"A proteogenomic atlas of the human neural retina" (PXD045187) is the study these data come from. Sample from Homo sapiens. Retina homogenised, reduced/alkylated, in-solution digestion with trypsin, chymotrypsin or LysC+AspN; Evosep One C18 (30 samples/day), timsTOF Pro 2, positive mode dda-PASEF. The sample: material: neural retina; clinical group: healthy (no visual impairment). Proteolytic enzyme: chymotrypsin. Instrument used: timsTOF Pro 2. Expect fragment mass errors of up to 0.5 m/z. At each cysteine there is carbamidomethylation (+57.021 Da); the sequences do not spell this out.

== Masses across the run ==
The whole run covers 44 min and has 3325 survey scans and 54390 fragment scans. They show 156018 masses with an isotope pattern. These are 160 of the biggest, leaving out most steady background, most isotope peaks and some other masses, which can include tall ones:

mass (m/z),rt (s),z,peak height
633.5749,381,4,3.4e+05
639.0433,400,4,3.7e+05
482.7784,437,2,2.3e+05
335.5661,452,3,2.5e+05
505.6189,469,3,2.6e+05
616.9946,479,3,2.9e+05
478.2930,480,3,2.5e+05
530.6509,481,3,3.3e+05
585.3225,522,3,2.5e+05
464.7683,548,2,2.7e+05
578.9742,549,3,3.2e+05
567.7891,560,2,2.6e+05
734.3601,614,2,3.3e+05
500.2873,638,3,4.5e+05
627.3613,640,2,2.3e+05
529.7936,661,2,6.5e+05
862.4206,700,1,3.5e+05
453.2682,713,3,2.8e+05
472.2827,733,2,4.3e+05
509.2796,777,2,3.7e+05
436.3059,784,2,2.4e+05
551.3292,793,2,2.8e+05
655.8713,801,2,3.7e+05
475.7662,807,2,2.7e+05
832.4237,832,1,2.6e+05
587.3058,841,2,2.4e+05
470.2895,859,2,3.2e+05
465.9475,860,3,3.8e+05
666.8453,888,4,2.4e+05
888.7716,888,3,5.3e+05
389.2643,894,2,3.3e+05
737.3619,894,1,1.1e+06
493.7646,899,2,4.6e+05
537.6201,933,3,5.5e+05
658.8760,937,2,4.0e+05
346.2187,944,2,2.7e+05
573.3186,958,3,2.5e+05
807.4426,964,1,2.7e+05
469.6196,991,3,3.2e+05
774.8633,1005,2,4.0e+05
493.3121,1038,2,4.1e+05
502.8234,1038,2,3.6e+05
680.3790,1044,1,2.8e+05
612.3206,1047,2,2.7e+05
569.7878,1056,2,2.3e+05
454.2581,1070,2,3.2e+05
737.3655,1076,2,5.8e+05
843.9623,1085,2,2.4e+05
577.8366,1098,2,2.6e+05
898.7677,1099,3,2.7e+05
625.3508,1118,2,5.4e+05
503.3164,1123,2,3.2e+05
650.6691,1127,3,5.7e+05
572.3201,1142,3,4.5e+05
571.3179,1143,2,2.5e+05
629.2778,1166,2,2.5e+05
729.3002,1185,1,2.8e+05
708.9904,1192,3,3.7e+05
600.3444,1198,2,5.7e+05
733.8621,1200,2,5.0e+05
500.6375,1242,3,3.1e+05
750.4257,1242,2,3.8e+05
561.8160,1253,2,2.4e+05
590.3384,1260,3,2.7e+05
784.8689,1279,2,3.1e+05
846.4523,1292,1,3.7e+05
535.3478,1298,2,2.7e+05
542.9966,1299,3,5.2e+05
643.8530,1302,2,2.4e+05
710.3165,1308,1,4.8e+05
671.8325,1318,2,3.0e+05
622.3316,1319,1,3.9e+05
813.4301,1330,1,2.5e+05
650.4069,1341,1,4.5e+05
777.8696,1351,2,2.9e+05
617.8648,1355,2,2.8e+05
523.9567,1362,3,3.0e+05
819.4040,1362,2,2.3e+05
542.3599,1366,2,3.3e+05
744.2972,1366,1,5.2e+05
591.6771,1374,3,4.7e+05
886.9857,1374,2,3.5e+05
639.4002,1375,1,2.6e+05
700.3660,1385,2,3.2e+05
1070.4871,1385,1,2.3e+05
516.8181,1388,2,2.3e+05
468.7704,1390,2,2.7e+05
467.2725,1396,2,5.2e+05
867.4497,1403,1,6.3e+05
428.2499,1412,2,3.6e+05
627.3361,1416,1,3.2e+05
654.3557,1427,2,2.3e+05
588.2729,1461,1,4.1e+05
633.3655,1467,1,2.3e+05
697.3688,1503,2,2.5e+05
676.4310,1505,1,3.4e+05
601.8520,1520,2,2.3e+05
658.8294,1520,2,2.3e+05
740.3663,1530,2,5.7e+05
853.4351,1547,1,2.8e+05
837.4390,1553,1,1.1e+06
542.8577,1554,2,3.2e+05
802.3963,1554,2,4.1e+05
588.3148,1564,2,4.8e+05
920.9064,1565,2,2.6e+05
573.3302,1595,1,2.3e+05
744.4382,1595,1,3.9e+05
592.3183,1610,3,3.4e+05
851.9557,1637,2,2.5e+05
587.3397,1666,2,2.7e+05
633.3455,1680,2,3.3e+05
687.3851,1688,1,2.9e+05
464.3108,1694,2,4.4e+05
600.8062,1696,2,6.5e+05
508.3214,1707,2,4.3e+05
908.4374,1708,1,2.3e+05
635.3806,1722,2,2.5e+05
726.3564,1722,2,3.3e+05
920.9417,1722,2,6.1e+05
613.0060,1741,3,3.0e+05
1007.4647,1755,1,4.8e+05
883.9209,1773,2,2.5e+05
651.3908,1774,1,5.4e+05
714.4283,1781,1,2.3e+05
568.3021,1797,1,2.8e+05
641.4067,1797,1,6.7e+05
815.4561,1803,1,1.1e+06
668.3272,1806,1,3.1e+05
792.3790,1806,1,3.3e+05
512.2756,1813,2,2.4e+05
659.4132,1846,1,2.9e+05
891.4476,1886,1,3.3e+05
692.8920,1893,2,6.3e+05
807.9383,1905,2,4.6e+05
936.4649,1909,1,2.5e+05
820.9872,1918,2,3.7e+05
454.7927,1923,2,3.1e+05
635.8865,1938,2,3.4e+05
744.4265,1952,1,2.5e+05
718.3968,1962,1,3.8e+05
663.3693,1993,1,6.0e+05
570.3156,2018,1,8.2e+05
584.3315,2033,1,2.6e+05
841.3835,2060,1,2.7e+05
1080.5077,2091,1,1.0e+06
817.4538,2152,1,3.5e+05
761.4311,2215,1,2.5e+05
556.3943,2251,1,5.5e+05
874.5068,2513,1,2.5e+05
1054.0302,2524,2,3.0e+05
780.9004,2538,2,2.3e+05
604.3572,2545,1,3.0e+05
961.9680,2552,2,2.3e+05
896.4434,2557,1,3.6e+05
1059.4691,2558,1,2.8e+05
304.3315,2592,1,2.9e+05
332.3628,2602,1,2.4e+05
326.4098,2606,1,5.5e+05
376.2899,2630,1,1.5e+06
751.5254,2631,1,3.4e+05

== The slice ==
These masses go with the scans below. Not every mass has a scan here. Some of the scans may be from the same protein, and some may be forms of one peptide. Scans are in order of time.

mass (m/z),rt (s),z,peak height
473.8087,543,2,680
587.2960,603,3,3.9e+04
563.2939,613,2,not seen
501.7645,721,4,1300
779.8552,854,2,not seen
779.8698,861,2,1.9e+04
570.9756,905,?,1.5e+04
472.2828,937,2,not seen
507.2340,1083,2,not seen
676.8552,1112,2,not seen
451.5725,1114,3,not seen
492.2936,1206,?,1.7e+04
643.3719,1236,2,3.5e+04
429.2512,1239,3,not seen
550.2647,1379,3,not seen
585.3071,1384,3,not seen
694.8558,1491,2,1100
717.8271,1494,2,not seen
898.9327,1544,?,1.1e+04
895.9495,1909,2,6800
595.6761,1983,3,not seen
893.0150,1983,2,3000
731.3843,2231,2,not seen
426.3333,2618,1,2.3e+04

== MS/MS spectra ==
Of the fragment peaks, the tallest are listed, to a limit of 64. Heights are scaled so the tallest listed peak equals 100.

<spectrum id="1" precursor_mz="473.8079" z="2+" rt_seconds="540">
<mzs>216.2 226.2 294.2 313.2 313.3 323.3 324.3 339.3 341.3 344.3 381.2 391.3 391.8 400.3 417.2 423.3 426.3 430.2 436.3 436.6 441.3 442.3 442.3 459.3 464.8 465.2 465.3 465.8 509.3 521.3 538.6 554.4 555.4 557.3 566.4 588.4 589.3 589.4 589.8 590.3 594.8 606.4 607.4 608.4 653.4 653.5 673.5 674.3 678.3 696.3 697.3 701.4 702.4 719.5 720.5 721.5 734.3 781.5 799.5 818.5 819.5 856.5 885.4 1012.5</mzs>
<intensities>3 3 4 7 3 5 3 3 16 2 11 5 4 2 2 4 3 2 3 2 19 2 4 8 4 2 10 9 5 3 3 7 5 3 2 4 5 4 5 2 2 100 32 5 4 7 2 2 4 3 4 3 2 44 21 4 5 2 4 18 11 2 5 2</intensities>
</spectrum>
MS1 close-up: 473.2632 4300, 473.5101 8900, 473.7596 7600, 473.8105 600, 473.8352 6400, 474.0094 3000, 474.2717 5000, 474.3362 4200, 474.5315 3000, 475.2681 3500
Assigned peaks: y2 294.2; a3 313.2; b3-H2O 323.3; b3 341.3; y3 381.2; precursor-H2O++ 464.8; y4 509.3; b5 566.4; y5-H2O 588.4; y5-NH3 589.3; y5 606.4; y5 isotope 607.4; b6 653.5; y6-H2O 701.4; y6 719.5; y6 isotope 720.5; b7 781.5; y7 818.5; y7 isotope 819.5
Potential peptides:
- KVIPKSKF 0.99

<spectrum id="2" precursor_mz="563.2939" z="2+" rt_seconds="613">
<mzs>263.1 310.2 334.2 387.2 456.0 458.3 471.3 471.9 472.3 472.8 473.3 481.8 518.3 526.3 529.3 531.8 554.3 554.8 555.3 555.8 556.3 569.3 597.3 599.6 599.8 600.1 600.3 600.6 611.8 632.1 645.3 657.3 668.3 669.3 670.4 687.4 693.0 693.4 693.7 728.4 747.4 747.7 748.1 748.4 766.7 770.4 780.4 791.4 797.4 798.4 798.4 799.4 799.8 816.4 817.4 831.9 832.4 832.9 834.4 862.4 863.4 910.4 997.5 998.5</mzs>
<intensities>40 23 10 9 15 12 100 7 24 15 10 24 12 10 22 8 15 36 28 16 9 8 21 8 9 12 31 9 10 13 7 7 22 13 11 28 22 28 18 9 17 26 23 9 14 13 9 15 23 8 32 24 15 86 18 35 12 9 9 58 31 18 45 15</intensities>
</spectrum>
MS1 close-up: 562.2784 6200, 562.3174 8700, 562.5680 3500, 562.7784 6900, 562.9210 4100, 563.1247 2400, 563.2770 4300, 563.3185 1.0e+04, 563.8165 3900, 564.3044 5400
Assigned peaks: y2 310.2; y8++ 456.0; b4 458.3; y4 526.3; b5 529.3; precursor-H2O++ 554.3; y5 597.3; b6 600.3; y6 668.3; b7 687.4; y7-NH3 780.4; y7 797.4; b8-H2O 798.4; b8 816.4; b8 isotope 817.4; y8 910.4; y9 997.5; y9 isotope 998.5
Potential peptides:
- KSLEAASEKY 0.99

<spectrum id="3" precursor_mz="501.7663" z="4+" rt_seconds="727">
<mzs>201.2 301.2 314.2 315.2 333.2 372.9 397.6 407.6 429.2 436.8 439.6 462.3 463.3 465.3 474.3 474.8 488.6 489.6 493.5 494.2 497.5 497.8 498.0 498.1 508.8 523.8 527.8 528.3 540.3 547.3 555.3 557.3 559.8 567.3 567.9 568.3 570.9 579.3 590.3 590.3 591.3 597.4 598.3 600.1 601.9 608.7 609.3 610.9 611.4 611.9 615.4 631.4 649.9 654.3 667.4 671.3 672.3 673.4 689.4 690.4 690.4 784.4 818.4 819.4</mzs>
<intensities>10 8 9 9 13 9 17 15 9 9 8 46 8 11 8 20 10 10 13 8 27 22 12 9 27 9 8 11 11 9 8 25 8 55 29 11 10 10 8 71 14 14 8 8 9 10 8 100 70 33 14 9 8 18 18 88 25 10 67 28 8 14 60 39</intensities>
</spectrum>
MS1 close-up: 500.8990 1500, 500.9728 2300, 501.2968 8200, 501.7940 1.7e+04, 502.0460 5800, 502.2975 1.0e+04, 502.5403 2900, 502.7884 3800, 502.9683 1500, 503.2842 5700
Assigned peaks: b3 314.2; y2-H2O 315.2; y2 333.2; y7++ 474.3; precursor-H2O++++ 497.5; y8++ 523.8; b5-NH3 540.3; b5 557.3; y9++ 567.3; y10++ 610.9; b6-NH3 654.3; y11++ 667.4; b6 671.3; b6 isotope 672.3; y5 690.4; b7 784.4; y6 819.4
Potential peptides:
- KQGQDNLSSVKETQKKW 0.99

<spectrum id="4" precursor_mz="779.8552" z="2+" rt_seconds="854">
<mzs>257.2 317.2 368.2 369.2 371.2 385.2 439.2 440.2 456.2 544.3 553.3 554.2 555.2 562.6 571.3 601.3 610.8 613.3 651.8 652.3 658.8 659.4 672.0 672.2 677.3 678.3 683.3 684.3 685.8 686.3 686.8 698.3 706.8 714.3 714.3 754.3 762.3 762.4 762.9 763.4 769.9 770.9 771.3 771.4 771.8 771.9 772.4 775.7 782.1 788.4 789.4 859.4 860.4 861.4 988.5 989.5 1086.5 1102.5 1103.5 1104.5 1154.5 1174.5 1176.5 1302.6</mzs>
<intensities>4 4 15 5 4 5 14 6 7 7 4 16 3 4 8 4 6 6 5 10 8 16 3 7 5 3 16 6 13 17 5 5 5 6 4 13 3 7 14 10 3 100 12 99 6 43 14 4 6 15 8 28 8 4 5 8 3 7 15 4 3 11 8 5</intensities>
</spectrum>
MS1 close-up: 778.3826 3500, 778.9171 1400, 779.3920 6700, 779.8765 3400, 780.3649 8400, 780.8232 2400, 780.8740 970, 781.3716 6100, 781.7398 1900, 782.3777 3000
Assigned peaks: b2 257.2; y3 317.2; b3-NH3 368.2; y4-NH3 371.2; b3 385.2; b4-NH3 439.2; b4 456.2; y5 544.3; b5-H2O 553.3; b5-NH3 554.2; b5-NH3 isotope 555.2; b5 571.3; y12++ 651.8; y6 659.4; a6 672.2; b6-NH3 683.3; b6-NH3 isotope 684.3; b12++ 685.8; b7-NH3 754.3; precursor-H2O++ 770.9; y7 788.4; y7 isotope 789.4; y8 859.4; y8 isotope 860.4; y9 988.5; y10-NH3 1086.5; y10 1103.5; y10 isotope 1104.5; b10-NH3 1154.5; y11 1174.5; y12 1302.6
Potential peptides:
- QQQADEAEDRAQGL 0.99

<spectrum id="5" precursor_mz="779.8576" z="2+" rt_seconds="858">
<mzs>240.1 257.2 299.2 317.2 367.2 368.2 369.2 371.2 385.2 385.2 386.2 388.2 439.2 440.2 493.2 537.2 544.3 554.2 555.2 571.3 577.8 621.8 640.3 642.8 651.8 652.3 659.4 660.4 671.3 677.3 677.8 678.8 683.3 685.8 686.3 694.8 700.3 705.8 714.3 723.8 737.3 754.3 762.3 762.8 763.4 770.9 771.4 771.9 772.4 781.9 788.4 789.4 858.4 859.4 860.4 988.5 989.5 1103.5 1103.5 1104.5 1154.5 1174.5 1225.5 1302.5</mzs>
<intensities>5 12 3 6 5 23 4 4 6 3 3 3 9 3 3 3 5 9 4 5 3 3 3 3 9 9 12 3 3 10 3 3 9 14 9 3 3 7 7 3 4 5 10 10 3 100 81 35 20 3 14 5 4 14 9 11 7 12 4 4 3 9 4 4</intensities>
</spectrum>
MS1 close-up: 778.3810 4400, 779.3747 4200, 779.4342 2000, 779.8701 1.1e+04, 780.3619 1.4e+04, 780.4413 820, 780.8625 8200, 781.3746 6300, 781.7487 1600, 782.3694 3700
Same precursor as scan 4 and at about the same time. Shared peaks include scan 4's y6, y7, y8, y9, y10, y11, y12 and y12++.
Assigned peaks: b2-NH3 240.1; b2 257.2; y3-H2O 299.2; y3 317.2; b3-H2O 367.2; b3-NH3 368.2; b3-NH3 isotope 369.2; y4-NH3 371.2; b3 385.2; y4 388.2; b4-NH3 439.2; b4-NH3 isotope 440.2; y5 544.3; b5-NH3 554.2; b5-NH3 isotope 555.2; b5 571.3; y12++ 651.8; y6 659.4; y6 isotope 660.4; b6-NH3 683.3; b12++ 685.8; b6 700.3; b7-NH3 754.3; precursor-H2O++ 770.9; y7 788.4; y7 isotope 789.4; y8 859.4; y8 isotope 860.4; y9 988.5; y9 isotope 989.5; y10 1103.5; b10-NH3 1154.5; y11 1174.5; b11-NH3 1225.5; y12 1302.5
Potential peptides:
- QQQADEAEDRAQGL 0.99

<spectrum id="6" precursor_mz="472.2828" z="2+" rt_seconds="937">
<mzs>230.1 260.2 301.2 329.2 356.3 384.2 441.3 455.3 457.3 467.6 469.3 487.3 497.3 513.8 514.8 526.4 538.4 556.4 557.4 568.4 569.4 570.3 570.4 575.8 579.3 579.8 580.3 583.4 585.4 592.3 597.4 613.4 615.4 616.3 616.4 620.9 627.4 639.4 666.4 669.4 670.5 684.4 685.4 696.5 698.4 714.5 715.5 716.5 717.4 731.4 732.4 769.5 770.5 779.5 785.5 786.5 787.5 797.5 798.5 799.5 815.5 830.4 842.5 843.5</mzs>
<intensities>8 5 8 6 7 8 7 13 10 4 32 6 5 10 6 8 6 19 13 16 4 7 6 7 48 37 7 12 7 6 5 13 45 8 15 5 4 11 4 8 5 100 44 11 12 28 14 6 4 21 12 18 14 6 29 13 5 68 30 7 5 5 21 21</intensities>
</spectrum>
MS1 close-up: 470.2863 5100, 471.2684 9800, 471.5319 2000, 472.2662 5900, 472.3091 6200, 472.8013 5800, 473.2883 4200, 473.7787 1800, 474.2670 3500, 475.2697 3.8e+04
Assigned peaks: b3 230.1; y2 260.2; a4 301.2; b4 329.2; b5 457.3; y5 487.3; b6-H2O 538.4; b6 556.4; a7 585.4; y6-H2O 597.4; b7 613.4; y6 615.4; y6 isotope 616.3; b8-H2O 666.4; b8 684.4; b8 isotope 685.4; y7-H2O 696.5; y7 714.5; y7 isotope 715.5; a9 769.5; b9-H2O 779.5; y8 785.5; y8 isotope 786.5; b9 797.5; b9 isotope 798.5; y9 842.5
Potential peptides:
- TGAVKVGAIQ 0.99

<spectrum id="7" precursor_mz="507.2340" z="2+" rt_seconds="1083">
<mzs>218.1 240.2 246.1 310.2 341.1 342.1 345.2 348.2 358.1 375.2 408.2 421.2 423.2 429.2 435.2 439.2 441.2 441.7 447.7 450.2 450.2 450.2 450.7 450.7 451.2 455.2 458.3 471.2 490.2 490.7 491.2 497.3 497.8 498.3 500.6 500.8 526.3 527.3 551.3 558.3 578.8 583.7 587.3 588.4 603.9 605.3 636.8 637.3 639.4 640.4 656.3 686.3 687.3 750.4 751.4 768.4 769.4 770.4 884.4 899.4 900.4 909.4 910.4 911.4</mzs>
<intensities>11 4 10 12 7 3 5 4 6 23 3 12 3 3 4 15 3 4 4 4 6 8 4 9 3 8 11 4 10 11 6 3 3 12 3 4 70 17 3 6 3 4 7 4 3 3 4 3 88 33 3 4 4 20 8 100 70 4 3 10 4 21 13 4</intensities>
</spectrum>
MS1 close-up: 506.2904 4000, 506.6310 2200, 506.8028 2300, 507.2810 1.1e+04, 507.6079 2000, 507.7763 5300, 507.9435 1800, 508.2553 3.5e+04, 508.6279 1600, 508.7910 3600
Assigned peaks: a2 218.1; b2 246.1; y2 310.2; b3-NH3 358.1; b3 375.2; y3-H2O 421.2; y3 439.2; y7++ 450.2; b4-NH3 471.2; precursor-H2O++ 498.3; y4 526.3; y4 isotope 527.3; b5-NH3 558.3; y5 639.4; y5 isotope 640.4; b6-H2O 686.3; b6-NH3 687.3; y6-H2O 750.4; y6 768.4; y7 899.4; y7 isotope 900.4
Potential peptides:
- NMELSEKY 0.99

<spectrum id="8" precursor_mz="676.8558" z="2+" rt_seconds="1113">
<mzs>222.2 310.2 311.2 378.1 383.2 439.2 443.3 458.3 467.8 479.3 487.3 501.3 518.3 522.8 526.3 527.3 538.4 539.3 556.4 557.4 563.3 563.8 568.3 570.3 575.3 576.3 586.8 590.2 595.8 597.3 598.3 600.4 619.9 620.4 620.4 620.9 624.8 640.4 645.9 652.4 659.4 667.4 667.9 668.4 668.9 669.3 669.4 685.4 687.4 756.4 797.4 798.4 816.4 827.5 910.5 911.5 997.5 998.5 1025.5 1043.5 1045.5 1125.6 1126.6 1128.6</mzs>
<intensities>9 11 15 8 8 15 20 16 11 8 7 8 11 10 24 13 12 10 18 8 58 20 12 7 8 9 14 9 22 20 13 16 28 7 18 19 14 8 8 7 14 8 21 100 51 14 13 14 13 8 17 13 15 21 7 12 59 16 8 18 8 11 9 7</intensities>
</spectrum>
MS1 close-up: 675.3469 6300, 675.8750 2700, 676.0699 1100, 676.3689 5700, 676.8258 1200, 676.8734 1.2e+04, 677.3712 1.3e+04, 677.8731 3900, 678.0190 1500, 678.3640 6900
Against scan 2, the neutral mass is about 227.12 Da heavier. The peaks in common include scan 2's y2, y4, y5, y6, y7, y8 and y9. Moved by the same mass: scan 2's b4 to 685.4 (b6 here), b5 to 756.4 (b7 here), b6 to 827.5 (b8 here), b8 to 1043.5 (b10 here).
Assigned peaks: y2 310.2; y3 439.2; b4 443.3; y4 526.3; b5-H2O 538.4; b5 556.4; b5 isotope 557.4; y10++ 563.3; y5 597.3; y11++ 619.9; b6-H2O 667.4; precursor-H2O++ 667.9; y6 668.4; b6 685.4; b7 756.4; y7 797.4; b8 827.5; y8 910.5; y9 997.5; y9 isotope 998.5; b10-H2O 1025.5; b10 1043.5; y10 1125.6; y10 isotope 1126.6
Potential peptides:
- NLKSLEAASEKY 0.99

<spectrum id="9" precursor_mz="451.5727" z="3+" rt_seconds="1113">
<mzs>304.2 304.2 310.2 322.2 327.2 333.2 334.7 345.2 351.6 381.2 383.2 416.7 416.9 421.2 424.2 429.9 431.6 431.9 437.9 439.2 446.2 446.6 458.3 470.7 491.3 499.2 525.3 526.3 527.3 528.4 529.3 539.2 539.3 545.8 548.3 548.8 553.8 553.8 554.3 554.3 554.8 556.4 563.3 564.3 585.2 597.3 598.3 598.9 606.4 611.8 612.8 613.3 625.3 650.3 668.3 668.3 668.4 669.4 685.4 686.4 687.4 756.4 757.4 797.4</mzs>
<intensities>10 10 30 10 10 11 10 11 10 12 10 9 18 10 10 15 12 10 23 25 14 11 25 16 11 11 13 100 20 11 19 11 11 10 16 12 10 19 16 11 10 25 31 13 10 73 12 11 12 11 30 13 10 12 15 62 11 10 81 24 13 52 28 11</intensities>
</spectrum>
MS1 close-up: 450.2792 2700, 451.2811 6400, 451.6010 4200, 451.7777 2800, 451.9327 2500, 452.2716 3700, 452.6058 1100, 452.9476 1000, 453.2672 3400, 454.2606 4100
Same neutral mass as scan 8, in a different charge state and at about the same time. Recurring here: scan 8's b7, y2, y3, y4, y5, y6, y7 and y10++.
Assigned peaks: y2 310.2; y3-H2O 421.2; y3 439.2; y9++ 499.2; y4 526.3; y4 isotope 527.3; b5-NH3 539.3; b5 556.4; y10++ 563.3; y5 597.3; y5 isotope 598.3; y6 668.3; b6 685.4; b6 isotope 686.4; b7 756.4; b7 isotope 757.4; y7 797.4
Potential peptides:
- NLKSLEAASEKY 0.99

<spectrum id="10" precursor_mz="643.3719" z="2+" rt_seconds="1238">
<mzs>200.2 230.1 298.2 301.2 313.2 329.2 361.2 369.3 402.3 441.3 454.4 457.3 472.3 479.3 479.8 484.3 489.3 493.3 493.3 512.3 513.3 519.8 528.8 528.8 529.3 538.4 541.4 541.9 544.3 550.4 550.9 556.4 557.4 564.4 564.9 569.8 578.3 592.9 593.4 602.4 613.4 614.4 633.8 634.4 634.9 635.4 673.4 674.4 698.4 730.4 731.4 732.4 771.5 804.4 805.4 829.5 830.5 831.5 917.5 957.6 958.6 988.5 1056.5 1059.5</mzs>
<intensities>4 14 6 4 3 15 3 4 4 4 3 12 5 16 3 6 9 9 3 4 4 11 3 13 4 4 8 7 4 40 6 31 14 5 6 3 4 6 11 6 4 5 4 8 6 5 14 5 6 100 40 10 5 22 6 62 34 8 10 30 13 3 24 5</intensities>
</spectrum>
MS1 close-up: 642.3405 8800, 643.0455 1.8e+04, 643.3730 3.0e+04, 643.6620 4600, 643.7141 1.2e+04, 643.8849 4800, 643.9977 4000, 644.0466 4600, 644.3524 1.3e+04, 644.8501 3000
Against scan 6, the neutral mass is about 342.18 Da heavier. The peaks in common include scan 6's b3, b4, b5, b6 and b7. Moved by the same mass: that scan's y2 to 602.4 (y4 here), y5 to 829.5 (y7 here), y6 to 957.6 (y8 here), y7 to 1056.5 (y9 here).
Assigned peaks: b3 230.1; a4 301.2; b4 329.2; y2 361.2; b5 457.3; y3-NH3 472.3; y8++ 479.3; y3 489.3; y9++ 528.8; b6-H2O 538.4; b11++ 541.4; b6 556.4; b6 isotope 557.4; y10++ 564.4; y11++ 592.9; y4 602.4; b7 613.4; precursor-H2O++ 634.4; y5 673.4; y5 isotope 674.4; y6 730.4; y6 isotope 731.4; y7 829.5; y7 isotope 830.5; y8 957.6; y8 isotope 958.6; y9 1056.5
Potential peptides:
- TGAVKVGAIQRW 0.99

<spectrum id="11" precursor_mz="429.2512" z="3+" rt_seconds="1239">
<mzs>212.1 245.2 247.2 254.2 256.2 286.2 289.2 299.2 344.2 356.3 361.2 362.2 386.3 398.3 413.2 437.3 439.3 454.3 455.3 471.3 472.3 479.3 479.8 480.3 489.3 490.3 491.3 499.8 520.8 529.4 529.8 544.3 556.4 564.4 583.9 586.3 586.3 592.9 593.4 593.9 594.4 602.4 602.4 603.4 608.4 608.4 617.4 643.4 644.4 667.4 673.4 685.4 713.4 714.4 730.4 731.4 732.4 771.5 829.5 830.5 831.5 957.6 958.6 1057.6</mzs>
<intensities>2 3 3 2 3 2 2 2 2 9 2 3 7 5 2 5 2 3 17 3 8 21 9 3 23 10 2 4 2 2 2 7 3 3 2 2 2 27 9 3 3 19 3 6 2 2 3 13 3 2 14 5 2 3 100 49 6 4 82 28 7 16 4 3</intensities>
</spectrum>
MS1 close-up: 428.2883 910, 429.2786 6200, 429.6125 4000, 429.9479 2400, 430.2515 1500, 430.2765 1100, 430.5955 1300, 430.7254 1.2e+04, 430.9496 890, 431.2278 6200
The same neutral mass as scan 10, at another charge and at about the same time. Shared peaks include that scan's y4, y5, y6, y7, y8, y8++, y10++ and y11++.
Assigned peaks: b3-H2O 212.1; y3++ 245.2; y2 361.2; b5-H2O 439.3; y3-H2O 471.3; y3-NH3 472.3; y8++ 479.3; y3 489.3; y3 isotope 490.3; b6 556.4; y10++ 564.4; y11++ 592.9; y4 602.4; b8-NH3 667.4; y5 673.4; y6-NH3 713.4; y6 730.4; y6 isotope 731.4; y7 829.5; y7 isotope 830.5; y8 957.6; y8 isotope 958.6
Potential peptides:
- TGAVKVGAIQRW 0.99

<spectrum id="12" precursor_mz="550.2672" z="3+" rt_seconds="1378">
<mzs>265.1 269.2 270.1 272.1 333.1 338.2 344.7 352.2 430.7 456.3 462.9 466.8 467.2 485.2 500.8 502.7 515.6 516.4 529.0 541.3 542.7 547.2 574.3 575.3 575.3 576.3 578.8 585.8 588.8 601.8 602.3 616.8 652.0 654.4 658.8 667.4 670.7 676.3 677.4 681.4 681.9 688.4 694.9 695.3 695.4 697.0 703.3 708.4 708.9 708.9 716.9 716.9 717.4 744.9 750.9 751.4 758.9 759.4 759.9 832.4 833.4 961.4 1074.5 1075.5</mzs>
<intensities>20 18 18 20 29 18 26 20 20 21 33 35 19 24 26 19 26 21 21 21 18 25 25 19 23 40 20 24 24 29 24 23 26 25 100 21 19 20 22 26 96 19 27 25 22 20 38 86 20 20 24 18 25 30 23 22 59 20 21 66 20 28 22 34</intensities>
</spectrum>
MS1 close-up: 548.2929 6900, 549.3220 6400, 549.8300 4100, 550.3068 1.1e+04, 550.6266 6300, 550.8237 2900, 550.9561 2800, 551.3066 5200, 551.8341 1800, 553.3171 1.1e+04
Assigned peaks: b2-NH3 272.1; y3 333.1; y6++ 344.7; b6++ 352.2; b5 574.3; y5 575.3; b10++ 601.8; b11++ 658.8; y6 688.4; b6 703.3; b12++ 708.4; b13++ 758.9; b7 832.4; b7 isotope 833.4; b8 961.4; b9 1074.5; y9 1075.5
Potential peptides:
- KCGDLEEELKNVTN 0.99

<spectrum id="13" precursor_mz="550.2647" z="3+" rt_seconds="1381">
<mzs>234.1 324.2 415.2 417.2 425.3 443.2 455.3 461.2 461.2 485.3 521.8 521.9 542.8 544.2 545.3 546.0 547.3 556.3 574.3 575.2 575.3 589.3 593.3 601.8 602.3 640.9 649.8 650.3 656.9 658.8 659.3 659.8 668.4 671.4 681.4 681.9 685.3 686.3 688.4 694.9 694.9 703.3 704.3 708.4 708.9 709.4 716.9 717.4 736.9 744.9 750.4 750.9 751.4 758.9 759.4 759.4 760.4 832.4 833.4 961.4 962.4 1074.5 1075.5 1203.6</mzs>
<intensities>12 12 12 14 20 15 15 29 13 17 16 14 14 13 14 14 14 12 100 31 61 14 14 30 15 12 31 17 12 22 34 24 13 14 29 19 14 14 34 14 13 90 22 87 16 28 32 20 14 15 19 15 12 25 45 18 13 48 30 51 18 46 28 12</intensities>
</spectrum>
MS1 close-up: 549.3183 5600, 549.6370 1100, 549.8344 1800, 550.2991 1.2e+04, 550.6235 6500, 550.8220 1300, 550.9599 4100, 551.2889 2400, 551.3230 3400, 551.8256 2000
The same precursor as scan 12 and at about the same time. Shared peaks include scan 12's b8, b9, b10++, b11++, b12++, b13++, y5 and y6.
Assigned peaks: y2 234.1; b4-H2O 443.2; b4 461.2; precursor-H2O+++ 544.2; b5-H2O 556.3; b5 574.3; y5 575.3; b10++ 601.8; b11-H2O++ 649.8; b11++ 658.8; y6-NH3 671.4; b6-H2O 685.3; b6-NH3 686.3; y6 688.4; b6 703.3; b6 isotope 704.3; b12++ 708.4; b13++ 758.9; b7 832.4; b7 isotope 833.4; b8 961.4; b8 isotope 962.4; b9 1074.5
Potential peptides:
- KCGDLEEELKNVTN 0.99

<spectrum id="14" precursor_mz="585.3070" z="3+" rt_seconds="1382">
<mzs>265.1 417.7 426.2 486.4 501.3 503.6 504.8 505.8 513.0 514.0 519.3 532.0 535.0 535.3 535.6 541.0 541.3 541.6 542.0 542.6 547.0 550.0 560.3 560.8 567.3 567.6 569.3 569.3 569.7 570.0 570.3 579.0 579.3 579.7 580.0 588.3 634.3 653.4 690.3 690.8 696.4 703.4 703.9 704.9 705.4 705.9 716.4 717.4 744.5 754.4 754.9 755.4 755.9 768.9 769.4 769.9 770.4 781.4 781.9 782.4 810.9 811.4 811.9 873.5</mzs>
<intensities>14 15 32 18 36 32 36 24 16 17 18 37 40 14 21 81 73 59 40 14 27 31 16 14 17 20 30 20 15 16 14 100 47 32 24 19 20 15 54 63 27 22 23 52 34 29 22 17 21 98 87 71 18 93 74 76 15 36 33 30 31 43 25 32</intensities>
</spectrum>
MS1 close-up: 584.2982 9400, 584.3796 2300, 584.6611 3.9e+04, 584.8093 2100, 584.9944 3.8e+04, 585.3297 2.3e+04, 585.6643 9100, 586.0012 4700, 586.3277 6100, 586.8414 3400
Assigned peaks: y4 486.4; b9-H2O++ 560.8; b9++ 570.0; precursor-H2O+++ 579.0; b10++ 634.3; b11++ 690.8; y11++ 704.9; y6 744.5; b12++ 754.9; y12++ 768.9; b13++ 811.4; y7 873.5
Potential peptides:
- SEKEDKYEEEIKLL picked at isotope +1 0.90

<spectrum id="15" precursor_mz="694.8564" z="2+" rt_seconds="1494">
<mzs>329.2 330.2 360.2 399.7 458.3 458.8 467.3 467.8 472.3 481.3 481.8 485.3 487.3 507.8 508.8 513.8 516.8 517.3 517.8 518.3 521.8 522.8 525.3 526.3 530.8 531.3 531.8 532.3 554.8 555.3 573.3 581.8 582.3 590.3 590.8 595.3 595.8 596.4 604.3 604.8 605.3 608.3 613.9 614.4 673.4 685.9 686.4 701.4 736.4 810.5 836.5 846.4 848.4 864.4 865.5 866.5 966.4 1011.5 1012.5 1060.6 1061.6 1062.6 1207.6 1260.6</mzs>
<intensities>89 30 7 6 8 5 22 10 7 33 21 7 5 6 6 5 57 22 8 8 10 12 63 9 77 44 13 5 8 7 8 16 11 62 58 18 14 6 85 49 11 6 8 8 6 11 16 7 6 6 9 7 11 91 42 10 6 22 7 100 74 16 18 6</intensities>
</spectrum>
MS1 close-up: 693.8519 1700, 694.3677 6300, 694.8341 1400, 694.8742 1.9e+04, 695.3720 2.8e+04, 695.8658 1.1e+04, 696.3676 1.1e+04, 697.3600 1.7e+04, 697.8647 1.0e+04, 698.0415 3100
Assigned peaks: y2 or a3 329.2; b4-H2O 467.3; b8++ 481.3; b4 485.3; y8++ 516.8; y4 525.3; y4 isotope 526.3; b9++ 530.8; b10++ 604.3; b5 614.4; a6 673.4; precursor-H2O++ 685.9; b6 701.4; a7 836.5; b7-H2O 846.4; b7 864.4; b7 isotope 865.5; b9 1060.6; b9 isotope 1061.6; b10 1207.6; y10 1260.6
Potential peptides:
- KLDKESYPVFY 0.99

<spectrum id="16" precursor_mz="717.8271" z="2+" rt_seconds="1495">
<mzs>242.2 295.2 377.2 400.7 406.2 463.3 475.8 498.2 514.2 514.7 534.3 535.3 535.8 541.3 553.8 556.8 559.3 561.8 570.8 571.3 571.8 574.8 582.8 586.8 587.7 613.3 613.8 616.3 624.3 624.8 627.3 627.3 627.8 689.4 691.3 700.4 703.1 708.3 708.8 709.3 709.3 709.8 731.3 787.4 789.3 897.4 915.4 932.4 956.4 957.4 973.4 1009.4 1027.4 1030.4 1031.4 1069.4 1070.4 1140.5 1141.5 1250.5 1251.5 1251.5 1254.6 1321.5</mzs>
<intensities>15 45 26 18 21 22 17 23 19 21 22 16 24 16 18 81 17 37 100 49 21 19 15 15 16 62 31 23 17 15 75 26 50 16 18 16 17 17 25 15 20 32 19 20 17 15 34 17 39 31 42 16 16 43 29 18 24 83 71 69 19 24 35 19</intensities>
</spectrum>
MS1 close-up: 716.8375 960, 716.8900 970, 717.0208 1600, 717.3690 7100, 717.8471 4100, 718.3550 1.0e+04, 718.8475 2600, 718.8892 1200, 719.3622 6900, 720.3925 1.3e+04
Assigned peaks: b3 242.2; y2 295.2; a4 377.2; y4 463.3; b11++ 570.8; b12++ 627.3; precursor-H2O++ 708.8; b8-H2O or y8-H2O 897.4; y8 915.4; y9 1030.4; y9 isotope 1031.4; b10 1069.4; b11 1140.5; b11 isotope 1141.5; y11 1250.5; y11 isotope 1251.5; y12 1321.5
Potential peptides:
- LAGYDEHEGPALY 0.99

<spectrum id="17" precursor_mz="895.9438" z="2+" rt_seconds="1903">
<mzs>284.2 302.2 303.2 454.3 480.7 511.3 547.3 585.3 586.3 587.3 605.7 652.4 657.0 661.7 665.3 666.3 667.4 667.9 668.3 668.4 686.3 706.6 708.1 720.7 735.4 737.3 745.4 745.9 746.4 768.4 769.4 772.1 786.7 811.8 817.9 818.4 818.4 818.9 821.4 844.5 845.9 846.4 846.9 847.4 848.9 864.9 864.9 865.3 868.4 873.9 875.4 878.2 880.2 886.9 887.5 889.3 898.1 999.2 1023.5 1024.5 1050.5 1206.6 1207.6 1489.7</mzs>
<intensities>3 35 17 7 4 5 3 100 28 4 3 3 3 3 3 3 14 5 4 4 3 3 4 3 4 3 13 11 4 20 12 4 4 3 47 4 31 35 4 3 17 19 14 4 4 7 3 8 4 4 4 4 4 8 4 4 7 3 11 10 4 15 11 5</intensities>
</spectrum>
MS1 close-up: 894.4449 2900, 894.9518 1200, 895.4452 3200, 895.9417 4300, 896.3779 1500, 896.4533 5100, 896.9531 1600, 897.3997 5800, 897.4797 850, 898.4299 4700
Assigned peaks: y2-H2O 284.2; y2 302.2; b5 454.3; b6 511.3; y5 585.3; y5 isotope 586.3; b7 667.4; b15++ 745.4; b8 768.4; y15++ 817.9; b9 865.3; precursor-H2O++ 886.9; y9 1023.5; b12 1206.6; b12 isotope 1207.6; b15 1489.7
Potential peptides:
- GVPAEGRTPPPFPGEPW 0.99

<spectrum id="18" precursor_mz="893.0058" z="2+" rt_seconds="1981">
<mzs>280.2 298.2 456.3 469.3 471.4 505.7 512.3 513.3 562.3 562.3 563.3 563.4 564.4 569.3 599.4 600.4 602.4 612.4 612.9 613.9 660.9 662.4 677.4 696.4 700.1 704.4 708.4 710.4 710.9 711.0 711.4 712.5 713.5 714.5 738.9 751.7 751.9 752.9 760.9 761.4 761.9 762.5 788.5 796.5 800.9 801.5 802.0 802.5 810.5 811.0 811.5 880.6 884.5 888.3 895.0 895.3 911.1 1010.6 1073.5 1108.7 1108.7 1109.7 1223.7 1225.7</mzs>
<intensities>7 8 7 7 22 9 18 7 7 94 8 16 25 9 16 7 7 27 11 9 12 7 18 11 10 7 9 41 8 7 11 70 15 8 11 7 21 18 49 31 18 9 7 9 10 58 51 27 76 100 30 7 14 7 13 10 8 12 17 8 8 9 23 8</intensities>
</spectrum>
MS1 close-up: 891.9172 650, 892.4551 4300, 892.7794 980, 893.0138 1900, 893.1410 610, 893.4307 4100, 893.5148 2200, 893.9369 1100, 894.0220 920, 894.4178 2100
Assigned peaks: b4 471.4; y5 562.3; y5 isotope 563.3; b5 599.4; b5 isotope 600.4; b11++ 612.4; b12++ 660.9; y6 677.4; b13++ 710.4; b6 712.5; b6 isotope 713.5; b14++ 760.9; b15++ 810.5; b8 880.6; y10 1073.5; b10 1108.7; b11 1223.7
Potential peptides:
- TKKIQLPAEVDPVTVF 0.99

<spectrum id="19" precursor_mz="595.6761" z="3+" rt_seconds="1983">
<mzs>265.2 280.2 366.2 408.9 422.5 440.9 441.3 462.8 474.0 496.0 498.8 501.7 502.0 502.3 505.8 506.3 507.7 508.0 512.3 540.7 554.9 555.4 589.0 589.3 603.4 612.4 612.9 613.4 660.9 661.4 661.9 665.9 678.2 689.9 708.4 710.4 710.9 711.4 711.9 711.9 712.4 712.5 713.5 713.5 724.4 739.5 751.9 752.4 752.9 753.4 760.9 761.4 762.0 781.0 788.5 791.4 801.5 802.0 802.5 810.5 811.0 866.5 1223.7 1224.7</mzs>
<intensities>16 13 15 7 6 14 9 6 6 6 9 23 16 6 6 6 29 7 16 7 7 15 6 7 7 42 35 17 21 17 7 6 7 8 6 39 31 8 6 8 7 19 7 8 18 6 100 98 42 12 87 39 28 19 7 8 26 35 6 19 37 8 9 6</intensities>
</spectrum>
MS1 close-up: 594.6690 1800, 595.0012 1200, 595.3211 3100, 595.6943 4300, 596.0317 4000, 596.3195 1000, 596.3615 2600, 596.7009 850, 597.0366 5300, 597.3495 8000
The same neutral mass as scan 18, at another charge and at about the same time. Recurring here: that scan's b6, b11, b11++, b12++, b13++, b14++ and b15++.
Assigned peaks: y2 265.2; y3 366.2; b8++ 440.9; b14+++ 507.7; b10++ 554.9; b11-H2O++ 603.4; b11++ 612.4; b12++ 660.9; b13++ 710.4; b6 712.5; b6 isotope 713.5; b14-H2O++ 751.9; b14++ 760.9; b15-H2O++ 801.5; b15++ 810.5; b11 1223.7; b11 isotope 1224.7
Potential peptides:
- TKKIQLPAEVDPVTVF 0.99

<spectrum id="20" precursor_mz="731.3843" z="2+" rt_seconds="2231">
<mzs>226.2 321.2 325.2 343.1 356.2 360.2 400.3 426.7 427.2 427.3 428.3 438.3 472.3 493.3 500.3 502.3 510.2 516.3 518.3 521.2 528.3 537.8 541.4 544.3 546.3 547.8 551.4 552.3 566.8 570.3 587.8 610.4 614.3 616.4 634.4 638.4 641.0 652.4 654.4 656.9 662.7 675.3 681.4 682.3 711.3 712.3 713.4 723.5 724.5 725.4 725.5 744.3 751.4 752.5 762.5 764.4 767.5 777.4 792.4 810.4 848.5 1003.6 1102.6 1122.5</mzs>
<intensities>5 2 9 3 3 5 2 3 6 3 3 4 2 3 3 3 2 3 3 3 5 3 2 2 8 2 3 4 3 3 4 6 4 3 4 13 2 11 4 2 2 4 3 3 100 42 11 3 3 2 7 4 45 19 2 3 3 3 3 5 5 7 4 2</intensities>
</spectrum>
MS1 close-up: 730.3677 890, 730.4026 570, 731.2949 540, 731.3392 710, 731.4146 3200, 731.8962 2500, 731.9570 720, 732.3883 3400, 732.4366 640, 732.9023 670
Assigned peaks: b3 356.2; b4 427.2; y5 614.3; b6-H2O 634.4; b6 652.4; y6 711.3; y6 isotope 712.3; b7 751.4; b7 isotope 752.5; y7-H2O 792.4; y7 810.4; b8 848.5
Potential peptides:
- IIEAPQVPPYSTF 0.90

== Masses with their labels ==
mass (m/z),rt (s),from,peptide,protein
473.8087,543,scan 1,KVIPKSKF,ERP29
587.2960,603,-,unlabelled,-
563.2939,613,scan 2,KSLEAASEKY,TPM4
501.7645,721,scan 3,KQGQDNLSSVKETQKKW,ERP29
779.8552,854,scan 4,QQQADEAEDRAQGL,TPM4
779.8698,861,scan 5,QQQADEAEDRAQGL,TPM4
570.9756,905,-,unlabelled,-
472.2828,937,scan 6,TGAVKVGAIQ,ERP29
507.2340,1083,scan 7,NMELSEKY,ERP29
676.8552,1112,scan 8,NLKSLEAASEKY,TPM4
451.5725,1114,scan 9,NLKSLEAASEKY,TPM4
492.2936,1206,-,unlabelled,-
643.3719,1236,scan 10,TGAVKVGAIQRW,ERP29
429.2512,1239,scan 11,TGAVKVGAIQRW,ERP29
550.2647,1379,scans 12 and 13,KCGDLEEELKNVTN,TPM4
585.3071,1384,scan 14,SEKEDKYEEEIKLL picked at isotope +1,TPM4
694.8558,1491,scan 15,KLDKESYPVFY,ERP29
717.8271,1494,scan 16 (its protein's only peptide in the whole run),LAGYDEHEGPALY,PSMB2 (rests on one peptide)
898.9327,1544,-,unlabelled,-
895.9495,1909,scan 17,GVPAEGRTPPPFPGEPW,HSPB8
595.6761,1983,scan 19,TKKIQLPAEVDPVTVF,HSPB8
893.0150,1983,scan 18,TKKIQLPAEVDPVTVF,HSPB8
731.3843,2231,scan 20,IIEAPQVPPYSTF,HSPB8
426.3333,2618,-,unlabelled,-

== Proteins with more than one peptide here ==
- Scans 1, 3, 6, 7, 10, 11 and 15: 6 peptides of Endoplasmic reticulum resident protein 29 (ERP29, P30040). These scans cover residues 48-55, 101-119, 133-144 and 182-198 of its 261 residues.
- Scans 2, 4, 5, 8, 9, 12, 13 and 14: 5 peptides of Tropomyosin alpha-4 chain (TPM4, P67936). These scans cover residues 18-31 and 153-192 of its 248 residues.
- Scans 17, 18, 19 and 20: 3 peptides of Heat shock protein beta-8 (HSPB8, Q9UJY1). These scans cover residues 80-96, 140-155 and 165-177 of its 196 residues.